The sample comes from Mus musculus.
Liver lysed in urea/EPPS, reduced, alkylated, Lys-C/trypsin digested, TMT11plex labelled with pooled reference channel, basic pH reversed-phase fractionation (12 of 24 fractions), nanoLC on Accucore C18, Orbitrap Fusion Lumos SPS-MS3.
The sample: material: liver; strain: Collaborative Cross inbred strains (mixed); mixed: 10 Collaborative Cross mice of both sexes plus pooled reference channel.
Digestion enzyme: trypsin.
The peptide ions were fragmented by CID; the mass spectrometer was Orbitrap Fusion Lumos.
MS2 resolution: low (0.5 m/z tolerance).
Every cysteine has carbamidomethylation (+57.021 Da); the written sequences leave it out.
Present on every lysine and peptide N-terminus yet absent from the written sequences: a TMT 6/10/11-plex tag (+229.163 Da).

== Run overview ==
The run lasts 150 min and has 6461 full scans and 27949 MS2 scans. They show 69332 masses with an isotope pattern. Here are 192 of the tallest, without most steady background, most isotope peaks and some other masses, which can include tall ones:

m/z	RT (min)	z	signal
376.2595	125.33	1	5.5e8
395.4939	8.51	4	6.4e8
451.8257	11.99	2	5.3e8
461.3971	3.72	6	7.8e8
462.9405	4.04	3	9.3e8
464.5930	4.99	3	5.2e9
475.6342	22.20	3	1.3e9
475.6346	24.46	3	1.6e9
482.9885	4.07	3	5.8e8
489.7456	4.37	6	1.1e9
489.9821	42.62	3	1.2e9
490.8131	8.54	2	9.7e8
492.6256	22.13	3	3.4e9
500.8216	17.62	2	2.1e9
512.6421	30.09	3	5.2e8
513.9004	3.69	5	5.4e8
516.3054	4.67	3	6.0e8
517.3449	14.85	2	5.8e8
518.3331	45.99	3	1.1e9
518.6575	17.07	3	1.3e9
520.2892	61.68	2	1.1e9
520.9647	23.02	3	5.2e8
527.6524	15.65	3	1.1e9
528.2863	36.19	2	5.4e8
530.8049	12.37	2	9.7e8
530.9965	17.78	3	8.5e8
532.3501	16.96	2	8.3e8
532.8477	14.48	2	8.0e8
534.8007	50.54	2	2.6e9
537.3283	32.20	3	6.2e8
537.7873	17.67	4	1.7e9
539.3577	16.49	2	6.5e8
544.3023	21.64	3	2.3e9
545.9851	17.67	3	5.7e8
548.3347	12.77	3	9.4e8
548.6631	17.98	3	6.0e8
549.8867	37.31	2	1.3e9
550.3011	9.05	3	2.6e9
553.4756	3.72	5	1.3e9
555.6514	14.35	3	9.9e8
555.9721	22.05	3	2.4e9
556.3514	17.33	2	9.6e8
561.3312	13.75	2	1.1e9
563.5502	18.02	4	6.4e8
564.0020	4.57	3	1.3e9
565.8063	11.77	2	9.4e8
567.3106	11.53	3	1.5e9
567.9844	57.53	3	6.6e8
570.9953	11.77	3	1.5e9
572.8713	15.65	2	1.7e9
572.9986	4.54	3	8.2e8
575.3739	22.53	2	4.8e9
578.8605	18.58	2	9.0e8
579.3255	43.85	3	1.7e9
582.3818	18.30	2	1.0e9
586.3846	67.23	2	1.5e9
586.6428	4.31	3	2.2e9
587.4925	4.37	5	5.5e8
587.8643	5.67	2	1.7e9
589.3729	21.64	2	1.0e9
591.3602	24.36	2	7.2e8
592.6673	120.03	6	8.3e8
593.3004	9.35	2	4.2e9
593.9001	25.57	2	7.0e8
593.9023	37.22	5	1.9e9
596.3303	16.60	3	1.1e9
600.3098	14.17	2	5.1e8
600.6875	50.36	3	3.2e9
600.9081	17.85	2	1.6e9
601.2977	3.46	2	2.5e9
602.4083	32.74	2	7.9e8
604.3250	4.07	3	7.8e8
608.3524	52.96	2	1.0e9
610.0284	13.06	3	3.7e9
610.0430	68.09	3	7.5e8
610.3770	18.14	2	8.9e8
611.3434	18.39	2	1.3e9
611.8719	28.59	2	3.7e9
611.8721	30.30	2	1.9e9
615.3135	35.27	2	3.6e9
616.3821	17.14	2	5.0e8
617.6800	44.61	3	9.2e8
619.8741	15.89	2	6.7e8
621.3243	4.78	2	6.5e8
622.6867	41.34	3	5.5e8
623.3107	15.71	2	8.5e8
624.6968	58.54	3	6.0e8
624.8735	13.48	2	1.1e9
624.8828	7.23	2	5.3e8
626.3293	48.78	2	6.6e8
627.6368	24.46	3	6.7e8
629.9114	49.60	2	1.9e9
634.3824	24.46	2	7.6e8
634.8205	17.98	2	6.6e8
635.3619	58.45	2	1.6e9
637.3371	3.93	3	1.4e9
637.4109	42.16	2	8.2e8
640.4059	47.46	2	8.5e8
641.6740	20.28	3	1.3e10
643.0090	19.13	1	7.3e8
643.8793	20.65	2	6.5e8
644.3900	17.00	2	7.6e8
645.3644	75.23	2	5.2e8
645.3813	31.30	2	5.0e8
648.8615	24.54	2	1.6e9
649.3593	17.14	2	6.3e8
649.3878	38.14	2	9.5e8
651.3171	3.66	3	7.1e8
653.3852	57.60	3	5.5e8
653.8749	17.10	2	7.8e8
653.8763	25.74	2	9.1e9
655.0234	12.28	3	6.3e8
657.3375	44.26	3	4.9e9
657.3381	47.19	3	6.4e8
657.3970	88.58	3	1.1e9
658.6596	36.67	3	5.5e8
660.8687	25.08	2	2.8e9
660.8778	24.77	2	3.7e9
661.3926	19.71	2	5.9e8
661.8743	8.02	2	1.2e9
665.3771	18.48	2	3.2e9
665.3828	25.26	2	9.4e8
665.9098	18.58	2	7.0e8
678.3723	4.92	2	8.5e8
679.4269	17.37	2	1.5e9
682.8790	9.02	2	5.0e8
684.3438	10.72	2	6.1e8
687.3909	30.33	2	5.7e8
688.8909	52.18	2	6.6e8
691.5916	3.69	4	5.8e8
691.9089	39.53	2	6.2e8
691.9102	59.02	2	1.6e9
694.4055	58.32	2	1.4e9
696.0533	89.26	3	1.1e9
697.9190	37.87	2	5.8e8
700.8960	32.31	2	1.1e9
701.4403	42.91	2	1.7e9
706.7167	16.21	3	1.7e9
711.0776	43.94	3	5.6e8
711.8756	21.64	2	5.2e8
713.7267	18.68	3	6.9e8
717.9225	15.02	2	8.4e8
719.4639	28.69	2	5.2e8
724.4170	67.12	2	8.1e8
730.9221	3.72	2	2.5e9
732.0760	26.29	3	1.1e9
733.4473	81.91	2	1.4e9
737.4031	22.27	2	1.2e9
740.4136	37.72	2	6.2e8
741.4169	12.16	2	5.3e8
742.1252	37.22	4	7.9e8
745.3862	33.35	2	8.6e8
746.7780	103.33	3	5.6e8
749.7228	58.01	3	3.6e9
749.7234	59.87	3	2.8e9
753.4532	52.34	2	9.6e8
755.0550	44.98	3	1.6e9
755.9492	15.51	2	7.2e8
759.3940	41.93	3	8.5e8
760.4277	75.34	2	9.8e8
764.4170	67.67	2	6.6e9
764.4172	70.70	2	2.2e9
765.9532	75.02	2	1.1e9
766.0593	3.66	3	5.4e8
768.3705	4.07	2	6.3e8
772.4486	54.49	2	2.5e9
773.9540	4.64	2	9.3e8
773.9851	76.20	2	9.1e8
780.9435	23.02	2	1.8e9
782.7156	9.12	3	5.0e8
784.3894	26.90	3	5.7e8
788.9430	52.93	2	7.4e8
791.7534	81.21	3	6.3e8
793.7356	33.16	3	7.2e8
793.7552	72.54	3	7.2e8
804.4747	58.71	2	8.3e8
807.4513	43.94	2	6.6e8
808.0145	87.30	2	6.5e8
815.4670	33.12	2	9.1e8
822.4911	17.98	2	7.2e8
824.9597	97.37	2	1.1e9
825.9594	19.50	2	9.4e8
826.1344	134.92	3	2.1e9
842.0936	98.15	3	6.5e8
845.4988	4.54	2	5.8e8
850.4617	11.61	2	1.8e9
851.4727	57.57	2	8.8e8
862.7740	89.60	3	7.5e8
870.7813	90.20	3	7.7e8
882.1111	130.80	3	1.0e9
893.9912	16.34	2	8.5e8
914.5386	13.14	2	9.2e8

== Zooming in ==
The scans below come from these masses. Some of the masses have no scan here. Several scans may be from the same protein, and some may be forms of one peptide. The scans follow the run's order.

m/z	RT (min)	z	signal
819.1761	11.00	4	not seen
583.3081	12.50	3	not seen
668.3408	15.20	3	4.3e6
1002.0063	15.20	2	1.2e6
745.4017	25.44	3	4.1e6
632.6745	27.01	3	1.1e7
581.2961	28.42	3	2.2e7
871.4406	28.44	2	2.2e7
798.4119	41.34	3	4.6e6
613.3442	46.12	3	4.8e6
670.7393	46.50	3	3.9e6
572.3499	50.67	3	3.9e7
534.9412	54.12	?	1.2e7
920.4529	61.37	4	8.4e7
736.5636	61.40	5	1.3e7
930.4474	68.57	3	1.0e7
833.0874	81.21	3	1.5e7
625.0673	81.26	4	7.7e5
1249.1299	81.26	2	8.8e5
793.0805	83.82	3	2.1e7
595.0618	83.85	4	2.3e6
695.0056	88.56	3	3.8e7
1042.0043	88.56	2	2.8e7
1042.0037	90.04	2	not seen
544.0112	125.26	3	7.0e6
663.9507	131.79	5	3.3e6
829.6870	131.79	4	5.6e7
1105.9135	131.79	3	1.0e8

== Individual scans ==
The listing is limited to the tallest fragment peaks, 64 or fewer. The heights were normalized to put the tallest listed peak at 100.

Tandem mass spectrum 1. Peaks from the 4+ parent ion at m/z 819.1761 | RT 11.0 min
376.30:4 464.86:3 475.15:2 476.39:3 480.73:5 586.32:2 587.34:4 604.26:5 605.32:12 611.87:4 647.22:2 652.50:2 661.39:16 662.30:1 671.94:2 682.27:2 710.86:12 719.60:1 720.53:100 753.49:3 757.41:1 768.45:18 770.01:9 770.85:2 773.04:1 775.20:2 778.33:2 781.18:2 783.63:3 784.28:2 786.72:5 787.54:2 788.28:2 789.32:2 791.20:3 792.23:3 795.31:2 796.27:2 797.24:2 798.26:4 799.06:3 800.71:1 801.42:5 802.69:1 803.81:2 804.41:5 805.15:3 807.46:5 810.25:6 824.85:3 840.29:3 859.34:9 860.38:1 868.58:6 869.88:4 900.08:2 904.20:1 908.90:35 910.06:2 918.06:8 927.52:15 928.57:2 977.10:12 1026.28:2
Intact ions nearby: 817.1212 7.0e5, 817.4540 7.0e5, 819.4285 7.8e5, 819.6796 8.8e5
Peak assignments:
mz,ion
376.30,y1 +K
587.34,y3 +PN
720.53,y11++
770.01,y12++ +V
927.52,y15++ +DIS
977.10,y16++ +V
753.49,b5
840.29,b6 +S
661.39,b11++
710.86,b12++ +V
768.45,b13++ +D
868.58,b15++ +IS
918.06,b16++ +V
859.34,b15-H2O++
908.90,b16-H2O++
Proposed peptide: AAHDESPGNNVVDISVPPTTDGQRPNK, probability 99%

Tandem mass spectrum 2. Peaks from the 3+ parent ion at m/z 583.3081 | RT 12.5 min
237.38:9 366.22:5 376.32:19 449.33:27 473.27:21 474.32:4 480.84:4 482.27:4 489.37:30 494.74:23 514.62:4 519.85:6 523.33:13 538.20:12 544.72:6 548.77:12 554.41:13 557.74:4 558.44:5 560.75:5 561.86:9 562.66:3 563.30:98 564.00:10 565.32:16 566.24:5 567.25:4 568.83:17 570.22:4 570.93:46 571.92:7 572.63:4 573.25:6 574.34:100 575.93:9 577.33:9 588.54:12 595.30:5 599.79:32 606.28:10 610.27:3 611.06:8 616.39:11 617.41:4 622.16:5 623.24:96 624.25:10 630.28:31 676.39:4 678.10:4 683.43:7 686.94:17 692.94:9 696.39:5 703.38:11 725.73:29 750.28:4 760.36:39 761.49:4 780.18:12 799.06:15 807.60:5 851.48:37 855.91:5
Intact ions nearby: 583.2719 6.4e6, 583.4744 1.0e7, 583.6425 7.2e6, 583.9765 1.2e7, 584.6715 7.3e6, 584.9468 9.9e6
Peak assignments:
mz,ion
376.32,y1 +K
489.37,y2 +I
588.54,y3 +V
703.38,y4 +D
760.36,y5 +G
449.33,y6++ +H
563.30,y8++ +PM
623.24,b3 +DYD
851.48,b5 +PM
494.74,b6++ +H
523.33,b7++ +G
630.28,b9++ +DV
686.94,b10++ +I
595.30,a3
577.33,precursor-H2O+++
624.25,b3 iso1
761.49,y5 iso1
Proposed peptide: DYDPMHGDVIK, probability 99%

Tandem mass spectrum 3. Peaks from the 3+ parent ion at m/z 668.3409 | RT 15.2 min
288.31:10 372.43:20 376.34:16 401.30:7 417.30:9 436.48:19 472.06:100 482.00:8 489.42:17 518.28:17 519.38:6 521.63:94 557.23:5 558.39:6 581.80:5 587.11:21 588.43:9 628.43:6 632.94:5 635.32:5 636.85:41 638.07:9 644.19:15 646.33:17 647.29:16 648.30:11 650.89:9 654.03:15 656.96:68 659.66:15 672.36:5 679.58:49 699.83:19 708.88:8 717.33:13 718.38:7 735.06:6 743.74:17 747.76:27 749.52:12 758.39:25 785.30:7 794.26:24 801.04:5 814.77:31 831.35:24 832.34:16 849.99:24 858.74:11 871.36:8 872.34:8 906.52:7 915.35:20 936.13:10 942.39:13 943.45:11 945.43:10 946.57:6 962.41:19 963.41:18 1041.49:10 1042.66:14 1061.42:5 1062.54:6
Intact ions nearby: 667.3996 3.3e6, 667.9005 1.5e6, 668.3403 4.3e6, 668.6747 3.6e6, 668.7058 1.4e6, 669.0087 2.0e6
Peak assignments:
mz,ion
288.31,y2 +IR
417.30,y3 +E
518.28,y4 +T
646.33,y5 +Q
717.33,y6 +A
831.35,y7 +N
962.41,y8 +M
482.00,y8++
1061.42,y9 +V
557.23,b3 +TPE
672.36,b4 +D
871.36,b6 +AQ
942.39,b7 +A
1041.49,b8 +V
521.63,b8++
587.11,b9++ +M
679.58,b11++ +NA
945.43,y8-NH3
519.38,y4 iso1
718.38,y6 iso1
832.34,y7 iso1
946.57,y8-NH3 iso1
Proposed peptide: TPEDAQAVMNAQTEIR, probability 99%

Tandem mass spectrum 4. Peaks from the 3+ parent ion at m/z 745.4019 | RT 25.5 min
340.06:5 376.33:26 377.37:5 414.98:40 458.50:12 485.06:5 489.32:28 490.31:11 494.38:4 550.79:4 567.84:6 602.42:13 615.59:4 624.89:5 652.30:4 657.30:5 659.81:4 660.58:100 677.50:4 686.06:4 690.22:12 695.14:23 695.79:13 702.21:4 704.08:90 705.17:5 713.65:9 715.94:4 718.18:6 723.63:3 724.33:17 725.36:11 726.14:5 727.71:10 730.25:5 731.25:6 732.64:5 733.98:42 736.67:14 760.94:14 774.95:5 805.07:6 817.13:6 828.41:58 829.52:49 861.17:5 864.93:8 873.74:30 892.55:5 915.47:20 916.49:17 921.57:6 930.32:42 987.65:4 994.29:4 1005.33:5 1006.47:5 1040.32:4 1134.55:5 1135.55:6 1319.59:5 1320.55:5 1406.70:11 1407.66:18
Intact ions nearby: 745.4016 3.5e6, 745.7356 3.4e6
Peak assignments:
mz,ion
376.33,y1 +K
489.32,y2 +L
602.42,y3 +I
828.41,y5 +PE
414.98,y5++
915.47,y6 +S
458.50,y6++
550.79,y8++ +NA
892.55,b7
1005.33,b8 +L
1134.55,b9 +E
567.84,b9++
624.89,b10++ +N
1319.59,b11 +A
660.58,b11++
1406.70,b12 +S
704.08,b12++
817.13,b14++ +PE
873.74,b15++ +I
930.32,b16++ +L
695.14,b12-H2O++
377.37,y1 iso1
490.31,y2 iso1
1320.55,b11 iso1
Proposed peptide: GSSESQSLENASPEILK, probability 99%

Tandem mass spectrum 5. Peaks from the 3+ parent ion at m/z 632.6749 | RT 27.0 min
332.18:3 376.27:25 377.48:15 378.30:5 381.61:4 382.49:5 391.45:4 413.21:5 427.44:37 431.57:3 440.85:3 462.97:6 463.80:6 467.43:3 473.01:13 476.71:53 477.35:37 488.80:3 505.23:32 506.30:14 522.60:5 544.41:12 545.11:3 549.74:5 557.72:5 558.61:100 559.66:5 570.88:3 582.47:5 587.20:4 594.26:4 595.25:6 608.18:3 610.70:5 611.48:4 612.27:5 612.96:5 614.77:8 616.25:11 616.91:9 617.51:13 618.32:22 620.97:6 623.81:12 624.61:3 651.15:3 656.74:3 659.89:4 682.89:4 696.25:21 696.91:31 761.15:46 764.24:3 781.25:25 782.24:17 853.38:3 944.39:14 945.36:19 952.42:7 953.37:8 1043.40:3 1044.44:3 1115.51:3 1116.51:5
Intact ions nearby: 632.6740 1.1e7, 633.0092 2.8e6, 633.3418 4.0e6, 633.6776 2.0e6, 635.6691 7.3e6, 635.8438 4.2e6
Peak assignments:
mz,ion
376.27,y1 +K
505.23,y2 +E
781.25,y4 +FE
944.39,y5 +Y
473.01,y5++
1043.40,y6 +V
594.26,b3 +HNL
853.38,b5 +CV
427.44,b5++
952.42,b6 +V
476.71,b6++
1115.51,b7 +Y
558.61,b7++
696.25,b9++ +FE
761.15,b10++ +E
616.25,y3-H2O
506.30,y2 iso1
Proposed peptide: HNLCVVYFEEK, probability 99%

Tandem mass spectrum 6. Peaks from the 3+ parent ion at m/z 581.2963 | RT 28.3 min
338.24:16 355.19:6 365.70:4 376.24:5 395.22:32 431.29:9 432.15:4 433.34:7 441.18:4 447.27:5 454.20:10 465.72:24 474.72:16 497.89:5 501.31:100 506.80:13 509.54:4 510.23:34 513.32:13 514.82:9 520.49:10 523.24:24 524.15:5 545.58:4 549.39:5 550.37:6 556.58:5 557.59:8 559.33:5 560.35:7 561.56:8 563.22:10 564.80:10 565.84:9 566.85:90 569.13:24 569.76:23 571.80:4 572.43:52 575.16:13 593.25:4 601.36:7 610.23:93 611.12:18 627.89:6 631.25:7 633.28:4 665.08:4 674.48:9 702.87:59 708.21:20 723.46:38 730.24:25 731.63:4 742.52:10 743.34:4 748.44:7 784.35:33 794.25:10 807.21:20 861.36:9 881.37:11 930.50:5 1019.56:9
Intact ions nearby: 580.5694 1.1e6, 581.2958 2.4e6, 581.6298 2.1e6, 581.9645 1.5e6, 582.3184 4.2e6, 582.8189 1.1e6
Peak assignments:
mz,ion
338.24,y2 +YR
395.22,y3 +G
523.24,y4 +Q
610.23,y5 +S
723.46,y6 +L
794.25,y7 +A
881.37,y8 +S
441.18,y8++
506.80,y9++ +M
631.25,b4
730.24,b5 +V
861.36,b6 +M
474.72,b7++ +S
1019.56,b8 +A
510.23,b8++
566.85,b9++ +L
674.48,b11++ +SQ
702.87,b12++ +G
784.35,b13++ +Y
593.25,y5-NH3
930.50,b7-H2O
465.72,b7-H2O++
501.31,b8-H2O++
524.15,y4 iso1
611.12,y5 iso1
Proposed peptide: TNADVMSALSQGYR, probability 99%

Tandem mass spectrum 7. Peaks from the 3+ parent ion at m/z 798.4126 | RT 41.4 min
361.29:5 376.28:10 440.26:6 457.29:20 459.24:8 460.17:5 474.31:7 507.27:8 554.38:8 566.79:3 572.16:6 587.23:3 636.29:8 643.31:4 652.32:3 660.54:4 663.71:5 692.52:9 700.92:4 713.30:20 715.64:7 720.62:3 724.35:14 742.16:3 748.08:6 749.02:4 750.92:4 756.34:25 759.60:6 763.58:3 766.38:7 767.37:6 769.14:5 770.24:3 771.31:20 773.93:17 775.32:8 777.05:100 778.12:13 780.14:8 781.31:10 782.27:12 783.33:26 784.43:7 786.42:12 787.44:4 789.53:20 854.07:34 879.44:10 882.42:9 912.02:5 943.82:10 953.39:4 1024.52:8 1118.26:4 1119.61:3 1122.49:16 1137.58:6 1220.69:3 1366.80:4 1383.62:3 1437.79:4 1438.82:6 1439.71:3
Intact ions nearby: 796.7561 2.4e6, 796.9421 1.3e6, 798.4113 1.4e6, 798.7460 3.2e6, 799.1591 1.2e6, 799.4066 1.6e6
Peak assignments:
mz,ion
376.28,y1 +K
507.27,y2 +M
636.29,y3 +E
783.33,y4 +F
882.42,y5 +V
773.93,y10++
587.23,b1 +K
554.38,b5++
1383.62,b7 +M[Oxidation]E
692.52,b7++
756.34,b8++ +Q
879.44,b10++ +VF
943.82,b11++ +E
766.38,y4-NH3
1122.49,y7-NH3
784.43,y4 iso1
Proposed peptide: KMEMEM[Oxidation]EQVFEMK, probability 75%; else KMEM[Oxidation]EMEQVFEMK, probability 15%; else KM[Oxidation]EMEMEQVFEMK, probability 5%
Localization is not certain.

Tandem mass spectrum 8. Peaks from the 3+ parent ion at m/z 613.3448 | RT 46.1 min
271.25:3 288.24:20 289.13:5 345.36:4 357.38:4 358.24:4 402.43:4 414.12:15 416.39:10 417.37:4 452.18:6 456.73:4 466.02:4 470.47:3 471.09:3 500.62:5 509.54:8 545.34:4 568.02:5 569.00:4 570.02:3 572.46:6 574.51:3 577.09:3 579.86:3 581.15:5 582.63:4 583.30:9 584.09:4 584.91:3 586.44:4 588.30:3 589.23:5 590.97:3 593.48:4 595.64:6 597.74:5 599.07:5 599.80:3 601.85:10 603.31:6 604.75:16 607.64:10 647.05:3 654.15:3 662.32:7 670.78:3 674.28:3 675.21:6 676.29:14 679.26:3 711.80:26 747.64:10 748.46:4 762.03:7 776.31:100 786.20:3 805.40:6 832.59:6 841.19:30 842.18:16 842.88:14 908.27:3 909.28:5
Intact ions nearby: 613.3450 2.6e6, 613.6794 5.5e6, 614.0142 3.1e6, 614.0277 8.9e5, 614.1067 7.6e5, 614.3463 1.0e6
Peak assignments:
mz,ion
288.24,y2 +LR
747.64,y10++
416.39,b3++ +DKE
583.30,b6++ +VSF
676.29,b7++ +W
711.80,b8++ +A
776.31,b9++ +E
607.64,precursor-H2O+++
Proposed peptide: DKEVSFWAELR, probability 99%

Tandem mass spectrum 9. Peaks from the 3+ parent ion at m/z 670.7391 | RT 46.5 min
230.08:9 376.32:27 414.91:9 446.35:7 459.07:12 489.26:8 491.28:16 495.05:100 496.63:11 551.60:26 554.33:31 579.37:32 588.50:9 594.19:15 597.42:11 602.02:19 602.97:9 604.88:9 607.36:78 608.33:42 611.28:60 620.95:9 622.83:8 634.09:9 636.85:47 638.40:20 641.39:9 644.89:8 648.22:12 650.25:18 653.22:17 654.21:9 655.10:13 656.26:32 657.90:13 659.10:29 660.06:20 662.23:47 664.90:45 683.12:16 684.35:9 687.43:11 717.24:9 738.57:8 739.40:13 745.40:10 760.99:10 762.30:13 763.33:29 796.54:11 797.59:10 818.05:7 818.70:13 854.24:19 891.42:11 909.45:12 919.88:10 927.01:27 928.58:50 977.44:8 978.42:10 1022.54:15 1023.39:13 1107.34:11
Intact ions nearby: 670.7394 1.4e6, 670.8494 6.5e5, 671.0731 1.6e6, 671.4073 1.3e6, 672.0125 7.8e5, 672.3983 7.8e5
Peak assignments:
mz,ion
376.32,y1 +K
683.12,y3 +FC
796.54,y4 +L
909.45,y5 +L
1022.54,y6 +I
459.07,b2 +TQ
495.05,b5++ +KGD
551.60,b6++ +I
818.05,b10++
446.35,y5-H2O++
1023.39,y6 iso1
Proposed peptide: TQKGDILLFCK, probability 95%

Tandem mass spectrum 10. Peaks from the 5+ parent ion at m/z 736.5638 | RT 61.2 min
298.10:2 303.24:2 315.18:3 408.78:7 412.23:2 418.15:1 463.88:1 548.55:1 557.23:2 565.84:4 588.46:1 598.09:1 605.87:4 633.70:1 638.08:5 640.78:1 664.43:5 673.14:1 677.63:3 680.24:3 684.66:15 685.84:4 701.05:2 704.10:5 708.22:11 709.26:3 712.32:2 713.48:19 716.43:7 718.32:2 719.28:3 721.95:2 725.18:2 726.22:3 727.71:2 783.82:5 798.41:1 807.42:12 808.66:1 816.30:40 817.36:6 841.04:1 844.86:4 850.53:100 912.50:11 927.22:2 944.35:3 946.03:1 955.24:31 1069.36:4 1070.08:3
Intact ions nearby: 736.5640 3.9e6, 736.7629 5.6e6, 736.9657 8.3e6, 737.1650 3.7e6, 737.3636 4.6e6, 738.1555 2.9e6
Peak assignments:
mz,ion
303.24,y2 +QR
719.28,y6
816.30,y7 +P
408.78,y7++
565.84,y9++ +WQ
807.42,b22+++
850.53,b23+++ +E
912.50,b24+++ +W
955.24,b25+++ +Q
713.48,b19+++ or a5
817.36,y7 iso1
Proposed peptide: VLEVASGSGQHAAHFAQAFPNAEWQPSDVDQR, probability 90%

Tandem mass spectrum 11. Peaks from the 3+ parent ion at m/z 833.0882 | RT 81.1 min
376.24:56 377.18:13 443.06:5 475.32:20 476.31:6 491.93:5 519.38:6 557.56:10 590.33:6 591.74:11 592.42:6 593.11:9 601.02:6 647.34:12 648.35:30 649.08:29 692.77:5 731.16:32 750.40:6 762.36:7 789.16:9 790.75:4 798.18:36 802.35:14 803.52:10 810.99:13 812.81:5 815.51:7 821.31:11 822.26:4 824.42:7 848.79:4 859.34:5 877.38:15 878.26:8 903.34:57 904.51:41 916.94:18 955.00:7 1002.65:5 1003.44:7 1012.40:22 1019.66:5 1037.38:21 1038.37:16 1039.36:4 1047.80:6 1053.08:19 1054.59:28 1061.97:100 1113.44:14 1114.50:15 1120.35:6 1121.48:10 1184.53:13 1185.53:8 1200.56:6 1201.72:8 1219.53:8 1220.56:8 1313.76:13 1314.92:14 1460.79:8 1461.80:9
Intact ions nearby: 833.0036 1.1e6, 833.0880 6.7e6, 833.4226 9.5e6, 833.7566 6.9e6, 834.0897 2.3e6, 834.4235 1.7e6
Peak assignments:
mz,ion
376.24,y1 +K
475.32,y2 +V
590.33,y3 +D
647.34,y4 +G
762.36,y5 +D
877.38,y6 +D
1037.38,y7 +C
519.38,y7++
1184.53,y8 +F
692.77,y10++ +SL
798.18,y12++ +PL
802.35,b6
903.34,b7 +T
1113.44,b9 +PL
557.56,b9++
1200.56,b10 +S
1313.76,b11 +L
1460.79,b12 +F
731.16,b12++
810.99,b13++ +C
1012.40,b17++
1061.97,b18++ +V
591.74,b10-H2O++
648.35,b11-H2O++
916.94,b15-H2O++
377.18,y1 iso1
476.31,y2 iso1
878.26,y6 iso1
904.51,b7 iso1
1038.37,y7 iso1
1185.53,y8 iso1
1461.80,b12 iso1
Proposed peptide: VGQGCATPLSLFCDDGDVK, probability 99%

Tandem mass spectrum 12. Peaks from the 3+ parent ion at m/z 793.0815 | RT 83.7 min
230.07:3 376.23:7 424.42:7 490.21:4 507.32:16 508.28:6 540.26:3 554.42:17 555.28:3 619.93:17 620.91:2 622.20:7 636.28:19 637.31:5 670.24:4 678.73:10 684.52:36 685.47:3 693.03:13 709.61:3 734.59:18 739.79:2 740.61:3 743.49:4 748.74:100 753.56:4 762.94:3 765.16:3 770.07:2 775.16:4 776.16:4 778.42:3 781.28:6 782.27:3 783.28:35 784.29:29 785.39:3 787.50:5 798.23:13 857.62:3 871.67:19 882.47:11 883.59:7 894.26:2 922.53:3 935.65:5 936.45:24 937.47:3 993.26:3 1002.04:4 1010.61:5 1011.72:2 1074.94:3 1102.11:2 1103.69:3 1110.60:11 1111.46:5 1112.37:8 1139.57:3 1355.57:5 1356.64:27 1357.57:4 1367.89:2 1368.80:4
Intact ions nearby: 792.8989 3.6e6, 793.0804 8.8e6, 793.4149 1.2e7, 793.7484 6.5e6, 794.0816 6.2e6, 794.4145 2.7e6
Peak assignments:
mz,ion
376.23,y1 +K
507.32,y2 +M
636.28,y3 +E
783.28,y4 +F
882.47,y5 +V
1010.61,y6 +Q
1139.57,y7 +E
424.42,b3++ +KME
554.42,b5++ +ME
619.93,b6++ +M
684.52,b7++ +E
748.74,b8++ +Q
798.23,b9++ +V
871.67,b10++ +F
936.45,b11++ +E
508.28,y2 iso1
637.31,y3 iso1
883.59,y5 iso1
1011.72,y6 iso1
Proposed peptide: KMEMEMEQVFEMK, probability 99%

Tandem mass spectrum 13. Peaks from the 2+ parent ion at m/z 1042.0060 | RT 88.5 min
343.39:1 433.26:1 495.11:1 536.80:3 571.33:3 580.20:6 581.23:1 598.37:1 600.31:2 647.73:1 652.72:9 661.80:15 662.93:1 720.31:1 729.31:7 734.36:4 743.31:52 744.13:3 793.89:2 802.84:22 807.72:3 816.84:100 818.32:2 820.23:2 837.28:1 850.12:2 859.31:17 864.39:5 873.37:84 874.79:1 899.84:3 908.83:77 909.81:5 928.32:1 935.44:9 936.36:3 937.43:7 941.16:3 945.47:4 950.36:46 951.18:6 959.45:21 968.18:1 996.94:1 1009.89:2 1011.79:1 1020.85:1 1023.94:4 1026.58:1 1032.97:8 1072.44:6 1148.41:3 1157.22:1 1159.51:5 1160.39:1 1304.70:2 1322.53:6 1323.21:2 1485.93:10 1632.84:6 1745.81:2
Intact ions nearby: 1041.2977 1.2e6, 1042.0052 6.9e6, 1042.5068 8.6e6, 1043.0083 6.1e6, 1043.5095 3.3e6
Peak assignments:
mz,ion
1148.41,y9
820.23,b5
935.44,b6 +D
1072.44,b7 +H
536.80,b7++
1159.51,b8 +S
1322.53,b9 +Y
661.80,b9++
1485.93,b10 +Y
1632.84,b11 +F
816.84,b11++
1745.81,b12 +I
873.37,b12++
908.83,b13++ +A
959.45,b14++ +T
1304.70,b9-H2O
652.72,b9-H2O++
743.31,b10++ or y6-H2O
1032.97,precursor-H2O++
936.36,b6 iso1
1160.39,b8 iso1
Proposed peptide: LQEGYDHSYYFIATF, probability 99%

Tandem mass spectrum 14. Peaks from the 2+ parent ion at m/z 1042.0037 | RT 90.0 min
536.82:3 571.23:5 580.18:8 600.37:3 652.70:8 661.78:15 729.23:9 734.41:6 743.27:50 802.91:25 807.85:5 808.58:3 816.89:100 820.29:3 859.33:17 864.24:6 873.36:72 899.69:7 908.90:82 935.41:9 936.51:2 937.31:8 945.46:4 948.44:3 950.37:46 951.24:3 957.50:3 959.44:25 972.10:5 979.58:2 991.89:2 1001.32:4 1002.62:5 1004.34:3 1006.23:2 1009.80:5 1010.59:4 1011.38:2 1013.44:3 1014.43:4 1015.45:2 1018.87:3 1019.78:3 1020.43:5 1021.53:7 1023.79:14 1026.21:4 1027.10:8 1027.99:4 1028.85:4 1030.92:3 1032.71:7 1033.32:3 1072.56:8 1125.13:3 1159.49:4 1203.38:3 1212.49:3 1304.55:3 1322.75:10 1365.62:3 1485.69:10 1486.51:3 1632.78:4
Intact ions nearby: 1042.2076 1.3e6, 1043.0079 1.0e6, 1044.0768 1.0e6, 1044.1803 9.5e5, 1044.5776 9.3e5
Same precursor as scan 13, but 2 min later. Recurring here: scan 13's b9, b9++, b10, b11, b11++, b12++, b13++ and b14++.
Peak assignments:
mz,ion
600.37,b3 +LQE
820.29,b5 +GY
935.41,b6 +D
1072.56,b7 +H
1159.49,b8 +S
1322.75,b9 +Y
661.78,b9++
1485.69,b10 +Y
1632.78,b11 +F
816.89,b11++
873.36,b12++ +I
908.90,b13++ +A
959.44,b14++ +T
1304.55,b9-H2O
580.18,b8++ or y5-H2O
743.27,b10++ or y6-H2O
936.51,b6 iso1
1486.51,b10 iso1
Proposed peptide: LQEGYDHSYYFIATF, probability 99%

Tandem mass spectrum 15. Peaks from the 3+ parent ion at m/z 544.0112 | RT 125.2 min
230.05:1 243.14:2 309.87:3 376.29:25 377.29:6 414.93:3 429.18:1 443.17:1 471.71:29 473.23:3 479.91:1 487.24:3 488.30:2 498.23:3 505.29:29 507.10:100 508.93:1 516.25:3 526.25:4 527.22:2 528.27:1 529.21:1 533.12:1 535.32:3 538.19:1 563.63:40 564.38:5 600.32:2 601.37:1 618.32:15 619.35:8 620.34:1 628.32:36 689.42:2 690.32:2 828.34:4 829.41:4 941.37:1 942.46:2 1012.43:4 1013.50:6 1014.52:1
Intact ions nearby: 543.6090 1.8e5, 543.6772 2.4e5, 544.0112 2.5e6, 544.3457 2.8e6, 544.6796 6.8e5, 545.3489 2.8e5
Peak assignments:
mz,ion
376.29,y1 +K
505.29,y2 +E
618.32,y3 +L
309.87,y3++
689.42,y4 +A
516.25,y7++ +LDL
828.34,b6
414.93,b6++
471.71,b7++ +L
507.10,b8++ +A
563.63,b9++ +L
628.32,b10++ +E
377.29,y1 iso1
619.35,y3 iso1
Proposed peptide: VTGLLDLALEK, probability 65%; else LSGLLDLALEK, probability 25%
Another sequence also explains some of the peaks.

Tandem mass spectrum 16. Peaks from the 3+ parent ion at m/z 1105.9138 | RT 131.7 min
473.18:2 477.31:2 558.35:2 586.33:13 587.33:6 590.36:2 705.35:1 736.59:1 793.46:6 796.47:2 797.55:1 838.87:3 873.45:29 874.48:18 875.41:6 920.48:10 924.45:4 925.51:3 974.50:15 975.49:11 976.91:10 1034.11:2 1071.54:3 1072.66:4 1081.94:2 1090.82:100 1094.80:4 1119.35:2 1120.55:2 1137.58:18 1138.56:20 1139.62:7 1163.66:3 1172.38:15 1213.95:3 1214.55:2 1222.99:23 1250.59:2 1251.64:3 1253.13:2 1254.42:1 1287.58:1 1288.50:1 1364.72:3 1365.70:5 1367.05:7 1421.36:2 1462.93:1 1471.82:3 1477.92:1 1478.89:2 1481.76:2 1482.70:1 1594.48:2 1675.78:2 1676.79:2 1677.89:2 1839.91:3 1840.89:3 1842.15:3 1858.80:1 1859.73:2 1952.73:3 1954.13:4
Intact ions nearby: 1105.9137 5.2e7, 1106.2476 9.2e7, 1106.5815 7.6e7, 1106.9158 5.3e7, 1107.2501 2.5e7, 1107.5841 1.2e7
Peak assignments:
mz,ion
477.31,y2 +TK
590.36,y3 +L
705.35,y4 +D
873.45,y6 +PA
974.50,y7 +T
1137.58,y8 +Y
1364.72,y10 +NI
1365.70,y21++
473.18,b2 +EN
586.33,b3 +I
924.45,b6 +PLQ
1071.54,b7 +F
1287.58,b9 +SE
1675.78,b12 +DCL
838.87,b12++
976.91,b14++ +YL
1120.55,y8-NH3
1251.64,y19-H2O++
587.33,b3 iso1
874.48,y6 iso1
925.51,b6 iso1
975.49,y7 iso1
1288.50,b9 iso1
1676.79,b12 iso1
Proposed peptide: ENIPLQFSEDCLYLNIYTPADLTK, probability 99%

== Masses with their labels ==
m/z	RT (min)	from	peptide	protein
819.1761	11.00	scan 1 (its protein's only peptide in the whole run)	AAHDESPGNNVVDISVPPTTDGQRPNK	Rab11b (rests on one peptide)
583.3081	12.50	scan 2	DYDPMHGDVIK	Lyn
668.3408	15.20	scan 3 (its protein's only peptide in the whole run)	TPEDAQAVMNAQTEIR	Larp7 (rests on one peptide)
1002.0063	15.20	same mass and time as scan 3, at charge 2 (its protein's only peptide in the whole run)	TPEDAQAVMNAQTEIR	Larp7 (rests on one peptide)
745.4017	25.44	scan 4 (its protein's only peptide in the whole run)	GSSESQSLENASPEILK	Rsf1 (rests on one peptide)
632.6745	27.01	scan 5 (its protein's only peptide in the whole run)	HNLCVVYFEEK	Tmtc3 (rests on one peptide)
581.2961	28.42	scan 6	TNADVMSALSQGYR	Lyn
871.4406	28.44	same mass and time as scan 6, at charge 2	TNADVMSALSQGYR	Lyn
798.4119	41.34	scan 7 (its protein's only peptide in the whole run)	KMEMEM[Oxidation]EQVFEMK (site uncertain)	Septin7 (rests on one peptide)
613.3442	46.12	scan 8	DKEVSFWAELR	Ces1d
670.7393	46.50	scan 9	TQKGDILLFCK	Atp11c
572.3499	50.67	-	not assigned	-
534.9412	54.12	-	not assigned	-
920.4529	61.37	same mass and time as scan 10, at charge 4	VLEVASGSGQHAAHFAQAFPNAEWQPSDVDQR	Mettl26
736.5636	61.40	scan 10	VLEVASGSGQHAAHFAQAFPNAEWQPSDVDQR	Mettl26
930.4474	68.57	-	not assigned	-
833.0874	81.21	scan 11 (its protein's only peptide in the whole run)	VGQGCATPLSLFCDDGDVK	Prorsd1 (rests on one peptide)
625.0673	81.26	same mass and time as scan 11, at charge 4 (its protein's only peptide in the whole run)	VGQGCATPLSLFCDDGDVK	Prorsd1 (rests on one peptide)
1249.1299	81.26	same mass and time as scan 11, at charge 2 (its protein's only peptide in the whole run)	VGQGCATPLSLFCDDGDVK	Prorsd1 (rests on one peptide)
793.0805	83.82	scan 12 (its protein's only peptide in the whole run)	KMEMEMEQVFEMK	Septin7 (rests on one peptide)
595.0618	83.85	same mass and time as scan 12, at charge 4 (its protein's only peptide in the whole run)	KMEMEMEQVFEMK	Septin7 (rests on one peptide)
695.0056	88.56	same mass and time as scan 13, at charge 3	LQEGYDHSYYFIATF	Esd
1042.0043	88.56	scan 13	LQEGYDHSYYFIATF	Esd
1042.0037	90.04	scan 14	LQEGYDHSYYFIATF	Esd
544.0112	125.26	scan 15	VTGLLDLALEK (uncertain)	-
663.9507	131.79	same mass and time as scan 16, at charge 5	ENIPLQFSEDCLYLNIYTPADLTK	Ces1d
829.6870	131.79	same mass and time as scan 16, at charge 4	ENIPLQFSEDCLYLNIYTPADLTK	Ces1d
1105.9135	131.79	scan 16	ENIPLQFSEDCLYLNIYTPADLTK	Ces1d

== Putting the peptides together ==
- Scans 2 and 6: 2 peptides of Tyrosine-protein kinase Lyn (Lyn, P25911). These scans cover residues 171-181 and 448-461 of its 512 residues.
- Scans 8 and 16: 2 peptides of Carboxylesterase 1D (Ces1d, Q8VCT4). These scans cover residues 106-129 and 539-549 of its 565 residues.